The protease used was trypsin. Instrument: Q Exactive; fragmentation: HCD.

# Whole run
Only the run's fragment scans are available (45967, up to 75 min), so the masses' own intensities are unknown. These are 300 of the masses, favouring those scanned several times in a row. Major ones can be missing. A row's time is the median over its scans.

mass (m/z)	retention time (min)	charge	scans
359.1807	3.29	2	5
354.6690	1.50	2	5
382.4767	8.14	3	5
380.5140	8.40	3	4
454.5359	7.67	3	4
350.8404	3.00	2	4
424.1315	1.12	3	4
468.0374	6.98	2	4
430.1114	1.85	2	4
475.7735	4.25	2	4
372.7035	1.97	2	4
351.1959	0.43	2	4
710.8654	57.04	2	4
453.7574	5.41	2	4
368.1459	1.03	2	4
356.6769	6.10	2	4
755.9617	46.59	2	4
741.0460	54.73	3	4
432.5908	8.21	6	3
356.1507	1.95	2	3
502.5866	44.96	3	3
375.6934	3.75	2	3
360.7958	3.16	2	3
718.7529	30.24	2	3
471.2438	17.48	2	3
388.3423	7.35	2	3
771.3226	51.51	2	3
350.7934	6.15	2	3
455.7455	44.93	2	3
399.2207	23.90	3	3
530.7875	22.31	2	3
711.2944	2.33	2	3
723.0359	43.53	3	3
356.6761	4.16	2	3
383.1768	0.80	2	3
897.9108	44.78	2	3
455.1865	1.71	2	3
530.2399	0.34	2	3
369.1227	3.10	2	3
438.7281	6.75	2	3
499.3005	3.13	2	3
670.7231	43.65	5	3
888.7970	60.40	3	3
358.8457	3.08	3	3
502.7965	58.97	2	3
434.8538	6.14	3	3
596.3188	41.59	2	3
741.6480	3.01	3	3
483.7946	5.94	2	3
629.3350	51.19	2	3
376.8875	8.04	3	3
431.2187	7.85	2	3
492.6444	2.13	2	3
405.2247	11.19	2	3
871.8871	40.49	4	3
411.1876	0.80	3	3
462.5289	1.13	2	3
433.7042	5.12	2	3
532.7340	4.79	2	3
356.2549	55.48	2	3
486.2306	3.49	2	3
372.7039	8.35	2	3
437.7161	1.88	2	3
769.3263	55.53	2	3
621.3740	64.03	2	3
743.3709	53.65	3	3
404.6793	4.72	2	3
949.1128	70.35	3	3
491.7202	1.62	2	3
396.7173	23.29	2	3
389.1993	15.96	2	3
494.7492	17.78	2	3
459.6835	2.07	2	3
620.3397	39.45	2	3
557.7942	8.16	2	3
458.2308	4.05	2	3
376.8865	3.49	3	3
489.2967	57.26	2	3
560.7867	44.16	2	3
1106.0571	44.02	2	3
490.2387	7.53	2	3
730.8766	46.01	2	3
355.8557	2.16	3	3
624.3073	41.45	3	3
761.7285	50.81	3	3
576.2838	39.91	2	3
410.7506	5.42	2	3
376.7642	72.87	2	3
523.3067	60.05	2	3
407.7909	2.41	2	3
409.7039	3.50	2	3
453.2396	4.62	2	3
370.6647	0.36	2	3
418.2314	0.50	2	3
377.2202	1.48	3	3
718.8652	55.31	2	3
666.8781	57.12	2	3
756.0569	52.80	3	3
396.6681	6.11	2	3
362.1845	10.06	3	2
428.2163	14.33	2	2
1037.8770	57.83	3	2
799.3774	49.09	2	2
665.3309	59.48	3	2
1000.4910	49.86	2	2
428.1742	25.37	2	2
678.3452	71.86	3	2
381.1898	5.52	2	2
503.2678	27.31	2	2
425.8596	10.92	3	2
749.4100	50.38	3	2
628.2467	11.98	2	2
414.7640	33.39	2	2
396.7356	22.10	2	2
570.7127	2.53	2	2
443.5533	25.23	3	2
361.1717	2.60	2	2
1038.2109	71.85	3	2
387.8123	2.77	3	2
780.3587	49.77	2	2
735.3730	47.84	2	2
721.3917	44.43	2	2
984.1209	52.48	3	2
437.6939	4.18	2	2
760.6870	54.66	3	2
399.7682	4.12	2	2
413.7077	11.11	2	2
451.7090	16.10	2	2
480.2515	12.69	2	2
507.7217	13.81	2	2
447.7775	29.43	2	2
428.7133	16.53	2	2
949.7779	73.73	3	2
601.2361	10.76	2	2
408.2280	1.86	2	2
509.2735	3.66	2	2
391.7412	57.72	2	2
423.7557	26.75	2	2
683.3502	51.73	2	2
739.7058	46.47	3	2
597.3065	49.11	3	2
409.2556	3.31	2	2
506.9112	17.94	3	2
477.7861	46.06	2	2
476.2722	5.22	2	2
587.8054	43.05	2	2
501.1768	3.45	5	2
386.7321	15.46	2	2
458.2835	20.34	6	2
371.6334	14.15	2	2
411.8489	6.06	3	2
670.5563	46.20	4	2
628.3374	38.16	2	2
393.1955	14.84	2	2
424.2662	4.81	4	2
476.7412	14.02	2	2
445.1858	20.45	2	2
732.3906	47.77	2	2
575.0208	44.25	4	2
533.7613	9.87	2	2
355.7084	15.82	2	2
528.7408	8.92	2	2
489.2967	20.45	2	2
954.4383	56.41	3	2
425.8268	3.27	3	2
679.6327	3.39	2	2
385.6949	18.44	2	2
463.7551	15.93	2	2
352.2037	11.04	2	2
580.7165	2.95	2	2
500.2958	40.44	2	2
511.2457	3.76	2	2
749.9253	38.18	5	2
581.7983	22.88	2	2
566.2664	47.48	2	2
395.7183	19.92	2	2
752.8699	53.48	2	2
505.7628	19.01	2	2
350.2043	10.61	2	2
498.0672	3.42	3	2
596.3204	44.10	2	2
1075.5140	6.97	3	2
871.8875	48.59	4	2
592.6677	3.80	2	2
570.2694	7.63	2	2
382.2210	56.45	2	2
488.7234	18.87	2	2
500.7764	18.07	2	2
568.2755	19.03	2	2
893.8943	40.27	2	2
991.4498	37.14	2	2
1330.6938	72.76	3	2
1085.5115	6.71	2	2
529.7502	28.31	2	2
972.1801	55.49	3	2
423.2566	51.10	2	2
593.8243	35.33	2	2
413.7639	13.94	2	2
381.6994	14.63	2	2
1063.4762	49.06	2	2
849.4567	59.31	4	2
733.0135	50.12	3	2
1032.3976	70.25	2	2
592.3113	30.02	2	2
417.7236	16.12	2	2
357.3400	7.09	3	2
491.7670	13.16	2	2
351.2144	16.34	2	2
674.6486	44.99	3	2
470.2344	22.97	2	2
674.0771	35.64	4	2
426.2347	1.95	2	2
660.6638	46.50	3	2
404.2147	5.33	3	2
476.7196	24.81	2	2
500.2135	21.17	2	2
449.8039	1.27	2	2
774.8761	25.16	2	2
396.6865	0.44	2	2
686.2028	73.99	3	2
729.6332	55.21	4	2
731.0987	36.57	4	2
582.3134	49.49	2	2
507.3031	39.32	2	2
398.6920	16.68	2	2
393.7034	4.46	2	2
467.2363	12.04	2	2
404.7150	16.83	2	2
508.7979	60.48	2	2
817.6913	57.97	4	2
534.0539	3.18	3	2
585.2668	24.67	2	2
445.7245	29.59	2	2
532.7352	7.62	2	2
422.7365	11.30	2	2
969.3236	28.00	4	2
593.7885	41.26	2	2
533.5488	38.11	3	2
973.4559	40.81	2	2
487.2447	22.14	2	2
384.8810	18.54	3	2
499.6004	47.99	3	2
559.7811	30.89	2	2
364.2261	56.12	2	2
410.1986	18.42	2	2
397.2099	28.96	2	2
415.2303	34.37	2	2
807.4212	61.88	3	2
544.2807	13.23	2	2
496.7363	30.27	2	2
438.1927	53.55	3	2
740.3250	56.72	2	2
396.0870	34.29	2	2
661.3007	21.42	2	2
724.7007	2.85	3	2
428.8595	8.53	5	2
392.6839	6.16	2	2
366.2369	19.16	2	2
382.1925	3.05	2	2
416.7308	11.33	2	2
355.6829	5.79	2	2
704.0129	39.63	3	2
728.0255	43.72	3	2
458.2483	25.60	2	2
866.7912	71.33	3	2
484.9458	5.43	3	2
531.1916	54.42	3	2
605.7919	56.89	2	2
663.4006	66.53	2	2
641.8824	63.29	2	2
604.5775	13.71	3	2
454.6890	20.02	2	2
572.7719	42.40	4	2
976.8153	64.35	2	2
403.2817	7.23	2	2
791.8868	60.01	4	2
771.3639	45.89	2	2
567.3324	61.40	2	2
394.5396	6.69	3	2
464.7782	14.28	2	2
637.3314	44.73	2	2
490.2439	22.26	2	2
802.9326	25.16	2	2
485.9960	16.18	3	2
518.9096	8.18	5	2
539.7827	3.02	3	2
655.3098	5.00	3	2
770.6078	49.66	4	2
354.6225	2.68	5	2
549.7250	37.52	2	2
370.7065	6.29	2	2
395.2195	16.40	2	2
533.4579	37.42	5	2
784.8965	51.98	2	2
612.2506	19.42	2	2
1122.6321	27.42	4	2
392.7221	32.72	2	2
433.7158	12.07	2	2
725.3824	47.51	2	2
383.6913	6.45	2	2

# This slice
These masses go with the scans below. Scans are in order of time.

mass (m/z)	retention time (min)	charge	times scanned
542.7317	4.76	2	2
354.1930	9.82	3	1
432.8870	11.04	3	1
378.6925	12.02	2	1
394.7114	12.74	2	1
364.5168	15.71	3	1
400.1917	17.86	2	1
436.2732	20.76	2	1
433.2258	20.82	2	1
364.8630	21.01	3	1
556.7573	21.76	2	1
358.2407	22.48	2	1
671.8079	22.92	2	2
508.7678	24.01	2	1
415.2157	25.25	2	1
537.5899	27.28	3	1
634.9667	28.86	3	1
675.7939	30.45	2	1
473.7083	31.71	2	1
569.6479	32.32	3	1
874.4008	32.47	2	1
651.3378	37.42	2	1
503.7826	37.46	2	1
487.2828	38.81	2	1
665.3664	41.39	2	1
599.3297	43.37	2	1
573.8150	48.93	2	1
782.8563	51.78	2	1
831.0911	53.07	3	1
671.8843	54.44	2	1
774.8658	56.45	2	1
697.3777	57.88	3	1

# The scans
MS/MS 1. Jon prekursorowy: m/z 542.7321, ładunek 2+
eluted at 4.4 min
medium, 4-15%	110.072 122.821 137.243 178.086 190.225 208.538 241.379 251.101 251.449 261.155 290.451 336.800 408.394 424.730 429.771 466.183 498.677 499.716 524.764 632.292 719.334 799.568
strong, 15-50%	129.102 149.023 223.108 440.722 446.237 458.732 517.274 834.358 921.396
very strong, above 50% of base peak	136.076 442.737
Peak assignments:
261.155  y2 +NK
446.237  y4 +GQ
517.274  y5 +A
632.292  y6 +D
719.334  y7 +S
834.358  y8 +D
921.396  y9 +S
251.101  b2 +YS
129.102  y1-H2O
223.108  a2
136.076  imm Y
Candidate: YSDSDAGQNK, probability 0.99

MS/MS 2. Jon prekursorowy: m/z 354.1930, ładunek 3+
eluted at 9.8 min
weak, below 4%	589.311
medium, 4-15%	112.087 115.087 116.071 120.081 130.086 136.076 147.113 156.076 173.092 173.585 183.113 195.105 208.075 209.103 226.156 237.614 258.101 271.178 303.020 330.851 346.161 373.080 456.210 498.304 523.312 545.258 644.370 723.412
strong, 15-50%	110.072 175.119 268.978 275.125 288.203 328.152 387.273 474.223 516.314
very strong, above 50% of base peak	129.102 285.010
Peak assignments:
175.119  y1 +R
288.203  y2 +I
387.273  y3 +V
516.314  y4 +E
644.370  y6 +GA
275.125  b2 +HH
346.161  b3 +A
173.585  b3^2
209.103  b4^2 +A
474.223  b5 +G
237.614  b5^2
545.258  b6 +A
271.178  y2-NH3
498.304  y4-H2O
328.152  b3-H2O
456.210  b5-H2O
110.072  imm H
112.087  imm R-NH3
Candidate: HHAAGAEVIR, probability 0.99

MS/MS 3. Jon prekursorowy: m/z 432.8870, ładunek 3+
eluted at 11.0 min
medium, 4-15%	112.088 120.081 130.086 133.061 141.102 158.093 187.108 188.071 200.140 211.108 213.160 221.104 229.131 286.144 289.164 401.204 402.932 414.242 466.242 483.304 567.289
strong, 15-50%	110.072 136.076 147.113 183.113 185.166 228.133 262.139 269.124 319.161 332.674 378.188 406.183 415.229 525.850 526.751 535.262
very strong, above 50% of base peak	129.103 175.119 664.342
Peak assignments:
175.119  y1 +R
466.242  y3 +YQ
567.289  y4 +T
664.342  y5 +P
332.674  y5^2
401.204  y6^2 +H
535.262  y9^2 +PGN
228.133  b2 +IN
158.093  y1-NH3
526.751  y9-NH3^2
211.108  b2-NH3
200.140  a2
269.124  int. NPG
406.183  int. PGNH
110.072  imm H
112.088  imm R-NH3
136.076  imm Y
Candidate: INPGNHPTYQR, probability 0.99

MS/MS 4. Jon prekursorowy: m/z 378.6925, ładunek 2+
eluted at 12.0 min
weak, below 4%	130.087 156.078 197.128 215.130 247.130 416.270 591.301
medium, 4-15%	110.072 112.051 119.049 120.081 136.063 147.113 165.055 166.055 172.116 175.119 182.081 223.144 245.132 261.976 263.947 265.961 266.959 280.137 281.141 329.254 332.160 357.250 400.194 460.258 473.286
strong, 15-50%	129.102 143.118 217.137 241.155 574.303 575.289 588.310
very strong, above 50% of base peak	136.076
Peak assignments: nothing assigned
Candidate: unassigned

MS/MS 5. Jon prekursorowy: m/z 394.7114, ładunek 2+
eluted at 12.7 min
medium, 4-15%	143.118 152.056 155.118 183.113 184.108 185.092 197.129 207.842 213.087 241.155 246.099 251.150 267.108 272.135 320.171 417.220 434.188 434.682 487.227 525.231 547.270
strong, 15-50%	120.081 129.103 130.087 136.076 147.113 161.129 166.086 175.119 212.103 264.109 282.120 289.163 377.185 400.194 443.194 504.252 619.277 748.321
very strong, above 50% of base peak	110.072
Peak assignments:
147.113  y1 +K
547.270  y5
129.103  y1-H2O
130.087  y1-NH3
525.231  b5-H2O
Candidate: QLDDAVK, probability 0.55; none of these, probability 0.45

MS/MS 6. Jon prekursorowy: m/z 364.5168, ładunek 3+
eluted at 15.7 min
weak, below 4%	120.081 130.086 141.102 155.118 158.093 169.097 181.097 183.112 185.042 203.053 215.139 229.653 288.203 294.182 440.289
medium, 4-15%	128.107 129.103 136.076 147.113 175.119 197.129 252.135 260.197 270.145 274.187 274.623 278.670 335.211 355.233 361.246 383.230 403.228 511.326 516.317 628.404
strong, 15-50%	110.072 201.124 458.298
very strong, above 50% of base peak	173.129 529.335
Peak assignments:
175.119  y1 +R
274.187  y2 +V
403.228  y3 +E
516.317  y4 +I
158.093  y1-NH3
110.072  imm H
Candidate: HWDHIEVR, probability 0.90

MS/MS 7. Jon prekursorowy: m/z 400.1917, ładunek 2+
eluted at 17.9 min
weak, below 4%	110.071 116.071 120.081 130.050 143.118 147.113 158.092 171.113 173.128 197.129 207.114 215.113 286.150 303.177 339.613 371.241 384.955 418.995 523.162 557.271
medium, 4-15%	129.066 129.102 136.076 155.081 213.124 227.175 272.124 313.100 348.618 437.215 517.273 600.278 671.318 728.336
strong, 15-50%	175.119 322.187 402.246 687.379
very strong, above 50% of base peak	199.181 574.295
Peak assignments:
175.119  y1 +R
322.187  y2 +F
437.215  y3 +D
600.278  y4 +Y
671.318  y5 +A
728.336  y6 +G
129.066  b2 +AG
158.092  y1-NH3
120.081  imm F
136.076  imm Y
Candidate: AGAYDFR, probability 0.99

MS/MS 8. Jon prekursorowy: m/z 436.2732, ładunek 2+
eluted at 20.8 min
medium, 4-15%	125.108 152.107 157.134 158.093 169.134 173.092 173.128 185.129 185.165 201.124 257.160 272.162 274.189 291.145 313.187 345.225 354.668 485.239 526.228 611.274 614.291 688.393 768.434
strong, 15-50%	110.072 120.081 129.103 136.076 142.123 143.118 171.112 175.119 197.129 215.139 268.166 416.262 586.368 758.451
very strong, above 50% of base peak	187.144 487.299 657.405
Peak assignments:
175.119  y1 +R
274.189  y2 +V
345.225  y3 +A
416.262  y4 +A
487.299  y5 +A
586.368  y6 +V
657.405  y7 +A
758.451  y8 +T
215.139  b2 +LT
158.093  y1-NH3
257.160  y2-NH3
197.129  b2-H2O
268.166  b3-H2O
187.144  a2
143.118  int. AV-CO
171.112  int. AV
173.092  int. TA
272.162  int. TAV
313.187  int. AVAA
Candidate: LTAVAAAVR, probability 0.99

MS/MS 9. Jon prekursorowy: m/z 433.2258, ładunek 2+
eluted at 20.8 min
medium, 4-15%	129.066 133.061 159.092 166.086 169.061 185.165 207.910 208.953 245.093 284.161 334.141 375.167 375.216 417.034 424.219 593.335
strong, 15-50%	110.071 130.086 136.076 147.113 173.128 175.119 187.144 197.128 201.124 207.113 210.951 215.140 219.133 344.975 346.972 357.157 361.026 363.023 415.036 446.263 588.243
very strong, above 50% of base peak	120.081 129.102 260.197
Peak assignments:
147.113  y1 +K
260.197  y2 +L
446.263  y4 +AD
593.335  y5 +F
129.102  y1-H2O
130.086  y1-NH3
169.061  b2-NH3
588.243  b6-H2O
424.219  p-H2O^2
334.141  int. FAD
120.081  imm F
Candidate: QGSFADLK, probability 0.85; none of these, probability 0.15

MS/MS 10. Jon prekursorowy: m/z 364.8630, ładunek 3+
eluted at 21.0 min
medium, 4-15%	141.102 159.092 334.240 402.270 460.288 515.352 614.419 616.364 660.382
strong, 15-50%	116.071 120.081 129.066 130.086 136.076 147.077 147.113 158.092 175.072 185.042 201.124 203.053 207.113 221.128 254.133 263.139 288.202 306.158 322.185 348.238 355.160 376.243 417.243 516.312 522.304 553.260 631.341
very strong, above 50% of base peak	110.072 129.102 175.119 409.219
Peak assignments:
175.119  y1 +R
322.185  y2 +F
409.219  y3 +S
522.304  y4 +L
158.092  y1-NH3
355.160  b3-H2O
553.260  b5-H2O
120.081  imm F
Candidate: EKDPTLSFR, probability 0.99

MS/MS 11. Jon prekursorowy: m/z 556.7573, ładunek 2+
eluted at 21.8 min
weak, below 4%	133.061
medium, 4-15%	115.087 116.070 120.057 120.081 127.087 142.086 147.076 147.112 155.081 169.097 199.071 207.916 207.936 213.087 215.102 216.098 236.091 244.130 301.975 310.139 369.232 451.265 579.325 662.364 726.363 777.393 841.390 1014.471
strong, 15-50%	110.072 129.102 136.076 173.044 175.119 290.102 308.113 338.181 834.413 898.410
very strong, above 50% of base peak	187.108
Peak assignments:
175.119  y1 +R
338.181  y2 +Y
451.265  y3 +L
579.325  y4 +Q
726.363  y5 +M[+15.9949]
841.390  y6 +D
898.410  y7 +G
215.102  b2 +DV
662.364  y5-CH4SO
777.393  y6-CH4SO
834.413  y7-CH4SO
187.108  a2
244.130  a3
136.076  imm Y
Candidate: DVGDM[+15.9949]QLYR, probability 0.99

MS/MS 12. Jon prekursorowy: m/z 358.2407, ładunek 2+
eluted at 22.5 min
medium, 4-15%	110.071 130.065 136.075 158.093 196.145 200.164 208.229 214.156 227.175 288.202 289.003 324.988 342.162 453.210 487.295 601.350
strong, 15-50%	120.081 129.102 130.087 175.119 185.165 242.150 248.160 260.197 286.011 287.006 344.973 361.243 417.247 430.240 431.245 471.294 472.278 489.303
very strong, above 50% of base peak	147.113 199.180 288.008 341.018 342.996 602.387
Peak assignments:
147.113  y1 +K
248.160  y2 +T
361.243  y3 +I
602.387  y6 +GAL
242.150  b3 +LGA
129.102  y1-H2O
130.087  y1-NH3
214.156  a3
Candidate: LGALITK, probability 0.95

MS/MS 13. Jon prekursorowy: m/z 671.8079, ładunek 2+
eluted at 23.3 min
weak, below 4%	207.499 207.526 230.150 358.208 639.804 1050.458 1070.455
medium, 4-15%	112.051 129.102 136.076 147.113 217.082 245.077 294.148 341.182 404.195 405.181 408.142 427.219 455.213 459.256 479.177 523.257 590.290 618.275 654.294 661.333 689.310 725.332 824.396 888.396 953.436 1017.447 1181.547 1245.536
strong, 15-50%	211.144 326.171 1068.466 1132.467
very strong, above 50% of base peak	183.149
Peak assignments:
147.113  y1 +K
294.148  y2 +M[+15.9949]
523.257  y4 +TQ
654.294  y5 +M
725.332  y6 +A
888.396  y7 +Y
1017.447  y8 +E
1132.467  y9 +D
1245.536  y10 +I
211.144  b2 +PI
326.171  b3 +D
455.213  b4 +E
618.275  b5 +Y
689.310  b6 +A
129.102  y1-H2O
230.150  y2-CH4SO
358.208  y3-CH4SO
404.195  y3-H2O
405.181  y3-NH3
459.256  y4-CH4SO
661.333  y6-CH4SO
824.396  y7-CH4SO
953.436  y8-CH4SO
1068.466  y9-CH4SO
1181.547  y10-CH4SO
183.149  a2
427.219  a4
639.804  p-CH4SO^2
217.082  int. DE-CO
245.077  int. DE
408.142  int. DEY
479.177  int. DEYA
136.076  imm Y
Candidate: PIDEYAMTQM[+15.9949]K, probability 0.99

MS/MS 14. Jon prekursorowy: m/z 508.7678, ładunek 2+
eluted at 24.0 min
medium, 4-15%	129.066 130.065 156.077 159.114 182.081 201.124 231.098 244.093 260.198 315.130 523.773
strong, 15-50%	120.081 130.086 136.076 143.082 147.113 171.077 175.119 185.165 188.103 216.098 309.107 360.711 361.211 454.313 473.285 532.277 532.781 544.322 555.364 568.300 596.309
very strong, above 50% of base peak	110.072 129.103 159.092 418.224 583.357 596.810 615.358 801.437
Peak assignments:
175.119  y1 +R
473.285  y4 +IQG
544.322  y5 +A
615.358  y6 +A
801.437  y7 +W
216.098  b2 +NT
188.103  a2
159.092  imm W
Candidate: NTWAAIQGR, probability 0.99

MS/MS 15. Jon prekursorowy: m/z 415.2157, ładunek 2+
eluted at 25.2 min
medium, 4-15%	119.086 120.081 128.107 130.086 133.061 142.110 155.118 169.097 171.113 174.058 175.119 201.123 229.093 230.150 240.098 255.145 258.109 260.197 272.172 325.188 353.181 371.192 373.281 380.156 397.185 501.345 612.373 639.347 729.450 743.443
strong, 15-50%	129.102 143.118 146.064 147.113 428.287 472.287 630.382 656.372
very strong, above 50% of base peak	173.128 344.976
Peak assignments:
147.113  y1 +K
428.287  y4 +PLA
656.372  y6 +NN
174.058  b1 +[+42.0106]-M
129.102  y1-H2O
130.086  y1-NH3
201.123  y2-NH3
639.347  y6-NH3
146.064  a1
Candidate: [+42.0106]-MNNPLAK, probability 0.98

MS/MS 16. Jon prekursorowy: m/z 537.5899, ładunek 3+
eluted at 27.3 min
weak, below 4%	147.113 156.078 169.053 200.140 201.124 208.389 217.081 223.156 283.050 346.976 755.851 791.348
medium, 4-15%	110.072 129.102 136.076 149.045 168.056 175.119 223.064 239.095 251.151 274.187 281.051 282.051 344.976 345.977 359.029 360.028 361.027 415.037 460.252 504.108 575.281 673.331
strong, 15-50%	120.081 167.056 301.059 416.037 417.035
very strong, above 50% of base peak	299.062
Peak assignments:
175.119  y1 +R
274.187  y2 +V
460.252  y4 +AD
575.281  y5 +D
791.348  y7 +SE
251.151  b2 +HI
673.331  b6
223.156  a2
110.072  imm H
120.081  imm F
136.076  imm Y
Candidate: HITTYGFSEDADVR, probability 0.99

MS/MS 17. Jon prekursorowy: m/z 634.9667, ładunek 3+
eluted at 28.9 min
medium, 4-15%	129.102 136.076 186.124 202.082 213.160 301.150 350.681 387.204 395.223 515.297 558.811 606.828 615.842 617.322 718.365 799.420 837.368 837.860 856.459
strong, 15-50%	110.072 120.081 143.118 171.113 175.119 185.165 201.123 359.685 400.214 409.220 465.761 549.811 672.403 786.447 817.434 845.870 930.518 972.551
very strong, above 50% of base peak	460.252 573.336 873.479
Peak assignments:
175.119  y1 +R
201.123  a2
110.072  imm H
120.081  imm F
136.076  imm Y
Candidate: DIYGHVVEFSGDQHGSR, probability 0.60; none of these, probability 0.40
Likely co-fragmented peptide: AVTAHHTVLVSNVIGVER (3+), giving b2 171.113, y4 460.252, y5 573.336, y6 672.403, b7 718.365, y7 786.447, b8 817.434, y8 873.479, b9 930.518, y9 972.551

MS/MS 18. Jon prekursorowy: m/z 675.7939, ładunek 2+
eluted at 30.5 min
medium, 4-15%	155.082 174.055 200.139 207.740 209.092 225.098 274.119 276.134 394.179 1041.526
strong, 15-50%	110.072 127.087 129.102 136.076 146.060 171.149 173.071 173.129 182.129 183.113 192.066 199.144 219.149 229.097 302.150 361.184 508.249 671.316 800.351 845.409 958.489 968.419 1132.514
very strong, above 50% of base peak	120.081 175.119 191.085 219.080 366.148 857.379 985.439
Peak assignments:
175.119  y1 +R
361.184  y3 +AD
508.249  y4 +F
671.316  y5 +Y
800.351  y6 +E
857.379  y7 +G
985.439  y8 +Q
1132.514  y9 +F
219.080  b2 +M[+15.9949]A
366.148  b3 +F
968.419  y8-NH3
155.082  b2-CH4SO
302.150  b3-CH4SO
191.085  a2
276.134  int. FQ
120.081  imm F
136.076  imm Y
Candidate: M[+15.9949]AFQGEYFADR, probability 0.99

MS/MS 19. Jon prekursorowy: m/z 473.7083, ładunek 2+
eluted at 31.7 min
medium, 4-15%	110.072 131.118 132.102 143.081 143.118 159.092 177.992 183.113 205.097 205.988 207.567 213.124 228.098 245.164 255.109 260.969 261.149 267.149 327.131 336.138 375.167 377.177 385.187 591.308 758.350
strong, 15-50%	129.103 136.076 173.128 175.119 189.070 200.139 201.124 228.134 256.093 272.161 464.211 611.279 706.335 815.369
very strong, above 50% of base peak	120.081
Peak assignments:
175.119  y1 +R
377.177  y3 +SD
464.211  y4 +S
611.279  y5 +F
758.350  y6 +F
815.369  y7 +G
189.070  b2 +MG
336.138  b3 +F
205.097  int. GF
120.081  imm F
Candidate: MGFFSSDR, probability 0.99

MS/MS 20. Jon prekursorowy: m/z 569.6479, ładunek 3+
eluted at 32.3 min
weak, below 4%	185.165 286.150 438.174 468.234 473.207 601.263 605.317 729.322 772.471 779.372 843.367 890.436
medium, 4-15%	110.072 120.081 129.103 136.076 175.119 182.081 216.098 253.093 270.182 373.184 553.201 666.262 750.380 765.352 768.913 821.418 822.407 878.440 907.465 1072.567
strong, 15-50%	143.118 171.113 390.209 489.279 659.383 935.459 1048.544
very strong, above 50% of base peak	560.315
Peak assignments:
175.119  y1 +R
390.209  y3 +SQ
489.279  y4 +V
560.315  y5 +A
659.383  y6 +V
772.471  y7 +I
1072.567  y10 +DAN
605.317  y11^2 +H
768.913  y14^2 +VLD
171.113  b2 +AV
270.182  b3 +V
750.380  b7
821.418  b8 +A
935.459  b9 +N
468.234  b9^2
1048.544  b10 +I
286.150  y2-NH3
373.184  y3-NH3
143.118  a2
907.465  a9
216.098  int. SQ
253.093  int. DH
438.174  int. HDAN
110.072  imm H
Candidate: AVVLDHDANIVAVSQR, probability 0.99

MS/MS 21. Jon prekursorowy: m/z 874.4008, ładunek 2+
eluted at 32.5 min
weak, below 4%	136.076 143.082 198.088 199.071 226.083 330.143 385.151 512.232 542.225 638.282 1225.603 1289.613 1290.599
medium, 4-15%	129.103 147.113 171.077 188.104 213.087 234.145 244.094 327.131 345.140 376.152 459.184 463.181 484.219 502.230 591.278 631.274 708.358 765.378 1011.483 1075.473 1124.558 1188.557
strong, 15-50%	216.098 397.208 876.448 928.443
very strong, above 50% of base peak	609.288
Peak assignments:
147.113  y1 +K
234.145  y2 +S
397.208  y3 +Y
512.232  y4 +D
609.288  y5 +P
708.358  y6 +V
765.378  y7 +G
928.443  y8 +Y
1075.473  y9 +M[+15.9949]
1188.557  y10 +L
1289.613  y11 +T
216.098  b2 +NT
330.143  b3 +N
459.184  b4 +E
129.103  y1-H2O
591.278  y5-H2O
1011.483  y9-CH4SO
1124.558  y10-CH4SO
1225.603  y11-CH4SO
198.088  b2-H2O
199.071  b2-NH3
542.225  b5-H2O
188.104  a2
213.087  int. PD
226.083  int. NE-H2O
244.094  int. NE
327.131  int. TNE-H2O
345.140  int. TNE
376.152  int. PDY
463.181  int. PDYS
136.076  imm Y
Candidate: NTNETLM[+15.9949]YGVPDYSK, probability 0.90; NTDQTLM[+15.9949]YGVPDYSK, probability 0.10

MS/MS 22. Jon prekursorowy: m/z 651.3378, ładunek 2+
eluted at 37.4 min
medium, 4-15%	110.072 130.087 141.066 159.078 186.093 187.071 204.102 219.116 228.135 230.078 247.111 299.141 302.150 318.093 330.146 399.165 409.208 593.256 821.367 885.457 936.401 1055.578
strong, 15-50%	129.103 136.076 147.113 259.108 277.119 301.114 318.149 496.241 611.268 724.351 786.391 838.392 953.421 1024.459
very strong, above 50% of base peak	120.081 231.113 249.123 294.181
Peak assignments:
786.391  y7
885.457  y8 +V
1055.578  y10 +AV
247.111  b2 +M[+15.9949]V
318.149  b3 +A
219.116  a2
Candidate: M[+15.9949]VAVVPSPSWGR, probability 0.90
Likely co-fragmented peptide: EFADNLDSDFK (2+), giving y1 147.113, b2 277.119, y2 294.181, y3 409.208, y4 496.241, y5 611.268, y6 724.351, y7 838.392, y8 953.421, y9 1024.459

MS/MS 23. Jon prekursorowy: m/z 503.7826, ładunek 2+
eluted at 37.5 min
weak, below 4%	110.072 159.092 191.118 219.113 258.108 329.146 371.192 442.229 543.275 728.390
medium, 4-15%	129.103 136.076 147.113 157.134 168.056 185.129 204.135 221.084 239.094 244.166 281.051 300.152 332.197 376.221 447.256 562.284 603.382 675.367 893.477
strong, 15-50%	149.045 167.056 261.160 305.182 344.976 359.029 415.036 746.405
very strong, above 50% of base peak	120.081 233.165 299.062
Peak assignments:
147.113  y1 +K
204.135  y2 +G
305.182  y3 +T
376.221  y4 +A
447.256  y5 +A
562.284  y6 +D
675.367  y7 +L
746.405  y8 +A
893.477  y9 +F
261.160  b2 +LF
332.197  b3 +A
129.103  y1-H2O
728.390  y8-H2O
233.165  a2
157.134  int. AL-CO
185.129  int. AL
191.118  int. FA-CO
219.113  int. FA
258.108  int. DAA
371.192  int. ALDA
120.081  imm F
Candidate: LFALDAATGK, probability 0.99

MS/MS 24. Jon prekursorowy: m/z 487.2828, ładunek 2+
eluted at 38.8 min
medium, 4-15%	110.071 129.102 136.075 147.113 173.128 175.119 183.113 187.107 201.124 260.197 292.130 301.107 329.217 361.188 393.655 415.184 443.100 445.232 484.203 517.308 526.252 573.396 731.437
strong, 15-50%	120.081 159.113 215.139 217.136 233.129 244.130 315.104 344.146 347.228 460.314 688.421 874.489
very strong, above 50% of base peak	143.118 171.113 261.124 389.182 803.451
Peak assignments:
147.113  y1 +K
260.197  y2 +L
347.228  y3 +S
460.314  y4 +L
573.396  y5 +I
688.421  y6 +D
803.451  y7 +D
874.489  y8 +A
171.113  b2 +VA
129.102  y1-H2O
329.217  y3-H2O
143.118  a2
344.146  int. DDI
415.184  int. ADDI
Candidate: VADDILSLK, probability 0.99

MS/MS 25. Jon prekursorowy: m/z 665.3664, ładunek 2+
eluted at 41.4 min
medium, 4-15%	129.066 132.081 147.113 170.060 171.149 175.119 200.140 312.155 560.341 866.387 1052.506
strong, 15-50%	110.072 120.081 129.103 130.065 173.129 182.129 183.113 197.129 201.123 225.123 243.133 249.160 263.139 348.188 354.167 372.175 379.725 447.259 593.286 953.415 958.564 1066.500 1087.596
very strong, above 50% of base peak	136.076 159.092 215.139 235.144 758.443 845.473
Peak assignments:
147.113  y1 +K
348.188  y4 +GGS
447.259  y5 +V
560.341  y6 +L
758.443  y8 +PT
379.725  y8^2
845.473  y9 +S
958.564  y10 +L
1087.596  y11 +E
243.133  b2 +EI
372.175  b3 +E
129.103  y1-H2O
225.123  b2-H2O
354.167  b3-H2O
215.139  a2
173.129  int. LS-CO
183.113  int. LS-H2O
201.123  int. LS
Candidate: EIELSPTLVGGSK, probability 0.99

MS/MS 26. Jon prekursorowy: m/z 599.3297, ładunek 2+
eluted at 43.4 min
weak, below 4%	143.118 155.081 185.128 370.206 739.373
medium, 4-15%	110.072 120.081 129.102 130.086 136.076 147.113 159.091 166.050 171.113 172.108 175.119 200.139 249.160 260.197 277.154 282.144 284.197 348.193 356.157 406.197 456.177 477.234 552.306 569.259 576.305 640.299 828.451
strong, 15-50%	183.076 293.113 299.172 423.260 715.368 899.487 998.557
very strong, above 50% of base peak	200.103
Peak assignments:
147.113  y1 +K
260.197  y2 +L
423.260  y3 +Y
552.306  y4 +E
715.368  y5 +Y
828.451  y6 +I
899.487  y7 +A
998.557  y8 +V
200.103  b2 +AQ
299.172  b3 +V
370.206  b4 +A
129.102  y1-H2O
130.086  y1-NH3
183.076  b2-NH3
282.144  b3-NH3
172.108  a2
143.118  int. VA-CO
171.113  int. VA
185.128  int. AI
249.160  int. IY-CO
277.154  int. IY
284.197  int. VAI
293.113  int. YE
348.193  int. AIY
406.197  int. IYE
456.177  int. YEY
477.234  int. AIYE
569.259  int. IYEY
136.076  imm Y
Candidate: AQVAIYEYLK, probability 0.99

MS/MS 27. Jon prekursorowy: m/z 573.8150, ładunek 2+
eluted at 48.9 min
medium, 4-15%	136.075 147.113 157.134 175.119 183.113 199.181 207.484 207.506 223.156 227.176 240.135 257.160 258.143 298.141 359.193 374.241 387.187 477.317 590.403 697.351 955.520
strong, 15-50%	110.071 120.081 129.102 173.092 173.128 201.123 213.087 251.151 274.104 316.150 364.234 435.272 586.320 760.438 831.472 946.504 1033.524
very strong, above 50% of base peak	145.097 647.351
Peak assignments:
175.119  y1 +R
435.272  y3 +FI
647.351  y5 +PD
760.438  y6 +L
831.472  y7 +A
946.504  y8 +D
1033.524  y9 +S
201.123  b2 +LS
316.150  b3 +D
387.187  b4 +A
183.113  b2-H2O
298.141  b3-H2O
173.128  a2
359.193  a4
213.087  int. PD
274.104  int. SDA
120.081  imm F
Candidate: LSDALPDFIR, probability 0.99

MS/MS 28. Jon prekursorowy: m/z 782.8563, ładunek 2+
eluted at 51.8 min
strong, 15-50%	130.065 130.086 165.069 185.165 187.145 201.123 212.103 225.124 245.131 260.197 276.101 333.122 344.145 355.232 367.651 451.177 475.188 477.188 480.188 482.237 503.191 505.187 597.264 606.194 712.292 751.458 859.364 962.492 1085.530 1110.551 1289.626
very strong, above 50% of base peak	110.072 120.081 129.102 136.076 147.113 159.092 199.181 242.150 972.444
Peak assignments:
482.237  y4
597.264  y5 +D
712.292  y6 +D
859.364  y7 +F
972.444  y8 +I
1085.530  y9 +I
1289.626  y11 +GF
276.101  b2 +M[+15.9949]Q
333.122  b3 +G
480.188  b4 +F
212.103  b2-CH4SO
120.081  imm F
136.076  imm Y
Candidate: M[+15.9949]QGFIIFDDYGSR, probability 0.99

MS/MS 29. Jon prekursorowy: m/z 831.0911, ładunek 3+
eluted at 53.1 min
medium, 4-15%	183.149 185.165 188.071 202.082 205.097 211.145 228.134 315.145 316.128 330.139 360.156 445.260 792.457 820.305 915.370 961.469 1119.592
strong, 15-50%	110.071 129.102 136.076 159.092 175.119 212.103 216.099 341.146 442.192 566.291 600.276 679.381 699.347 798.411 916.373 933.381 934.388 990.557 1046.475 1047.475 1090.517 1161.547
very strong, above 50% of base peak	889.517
Peak assignments:
175.119  y1 +R
566.291  y4 +YID
679.381  y5 +L
792.457  y6 +L
889.517  y7 +P
445.260  y7^2
990.557  y8 +T
1119.592  y9 +E
600.276  b5
699.347  b6 +V
798.411  b7 +V
961.469  b8 +Y
1090.517  b9 +E
1161.547  b10 +A
183.149  int. PL-CO
211.145  int. PL
212.103  int. PN
341.146  int. PNE
442.192  int. PNET
110.071  imm H
136.076  imm Y
Candidate: LYDAHVVYEAPNETPLLYIDR, probability 0.99

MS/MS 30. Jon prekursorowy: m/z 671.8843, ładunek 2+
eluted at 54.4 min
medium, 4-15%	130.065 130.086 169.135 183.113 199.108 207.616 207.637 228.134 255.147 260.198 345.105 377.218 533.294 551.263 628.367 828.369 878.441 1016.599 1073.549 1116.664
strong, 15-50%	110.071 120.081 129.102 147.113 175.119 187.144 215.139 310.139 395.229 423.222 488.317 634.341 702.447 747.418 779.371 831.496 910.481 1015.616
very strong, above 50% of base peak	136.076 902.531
Peak assignments:
175.119  y1 +R
488.317  y4 +SIL
702.447  y6 +TI
831.496  y7 +E
902.531  y8 +A
1015.616  y9 +I
1116.664  y10 +T
310.139  b3-H2O
423.222  b4-H2O
199.108  a2
Candidate: EPTIAETISILR, probability 0.99

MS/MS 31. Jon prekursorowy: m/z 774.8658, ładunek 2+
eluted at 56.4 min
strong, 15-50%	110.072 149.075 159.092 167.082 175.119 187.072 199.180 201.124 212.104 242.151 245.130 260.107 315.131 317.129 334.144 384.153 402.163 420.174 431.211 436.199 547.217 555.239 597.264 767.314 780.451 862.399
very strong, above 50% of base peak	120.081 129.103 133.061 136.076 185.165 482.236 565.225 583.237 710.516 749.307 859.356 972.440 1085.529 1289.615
Against scan 28, the neutral mass is about 15.98 Da lighter. Shared peaks include scan 28's y4, y5, y7, y8, y9 and y11.
Peak assignments:
175.119  y1 +R
482.236  y4 +YGS
597.264  y5 +D
859.356  y7 +FD
972.440  y8 +I
1085.529  y9 +I
1289.615  y11 +GF
260.107  b2 +MQ
317.129  b3 +G
120.081  imm F
136.076  imm Y
Candidate: MQGFIIFDDYGSR, probability 0.99

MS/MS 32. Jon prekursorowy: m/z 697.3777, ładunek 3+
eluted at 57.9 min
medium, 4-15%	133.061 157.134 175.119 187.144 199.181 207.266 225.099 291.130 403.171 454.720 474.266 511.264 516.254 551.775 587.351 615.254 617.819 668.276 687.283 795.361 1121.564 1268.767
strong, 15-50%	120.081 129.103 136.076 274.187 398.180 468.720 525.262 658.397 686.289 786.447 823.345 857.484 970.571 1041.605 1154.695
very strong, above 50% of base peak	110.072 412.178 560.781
Peak assignments:
175.119  y1 +R
274.187  y2 +V
474.266  y4 +AE
587.351  y5 +I
786.447  y7 +QA
857.484  y8 +A
970.571  y9 +I
1041.605  y10 +A
1154.695  y11 +L
225.099  b2 +HS
615.254  b5 +FNE
686.289  b6 +A
823.345  b7 +H
412.178  b7^2
468.720  b8^2 +I
525.262  b9^2 +L
560.781  b10^2 +A
668.276  b6-H2O
403.171  b7-H2O^2
516.254  b9-H2O^2
551.775  b10-H2O^2
110.072  imm H
120.081  imm F
Candidate: HSFNEAHILAIAQAIAEVR, probability 0.99

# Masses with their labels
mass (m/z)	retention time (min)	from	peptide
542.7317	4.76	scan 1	YSDSDAGQNK
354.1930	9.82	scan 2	HHAAGAEVIR
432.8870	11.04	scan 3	INPGNHPTYQR
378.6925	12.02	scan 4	no label
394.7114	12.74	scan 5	QLDDAVK (uncertain)
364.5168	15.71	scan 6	HWDHIEVR
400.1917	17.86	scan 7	AGAYDFR
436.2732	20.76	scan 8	LTAVAAAVR
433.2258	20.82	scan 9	QGSFADLK
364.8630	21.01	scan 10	EKDPTLSFR
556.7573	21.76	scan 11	DVGDM[+15.9949]QLYR
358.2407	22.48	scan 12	LGALITK
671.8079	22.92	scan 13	PIDEYAMTQM[+15.9949]K
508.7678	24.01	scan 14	NTWAAIQGR
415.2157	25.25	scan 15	[+42.0106]-MNNPLAK
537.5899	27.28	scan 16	HITTYGFSEDADVR
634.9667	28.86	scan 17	DIYGHVVEFSGDQHGSR (uncertain)
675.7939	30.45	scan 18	M[+15.9949]AFQGEYFADR
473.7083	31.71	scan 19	MGFFSSDR
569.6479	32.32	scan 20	AVVLDHDANIVAVSQR
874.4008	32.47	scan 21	NTNETLM[+15.9949]YGVPDYSK
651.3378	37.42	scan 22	M[+15.9949]VAVVPSPSWGR
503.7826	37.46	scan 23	LFALDAATGK
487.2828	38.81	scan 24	VADDILSLK
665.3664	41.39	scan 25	EIELSPTLVGGSK
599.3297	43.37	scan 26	AQVAIYEYLK
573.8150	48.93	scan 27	LSDALPDFIR
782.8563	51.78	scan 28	M[+15.9949]QGFIIFDDYGSR
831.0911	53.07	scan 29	LYDAHVVYEAPNETPLLYIDR
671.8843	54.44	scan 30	EPTIAETISILR
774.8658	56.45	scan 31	MQGFIIFDDYGSR
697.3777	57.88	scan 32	HSFNEAHILAIAQAIAEVR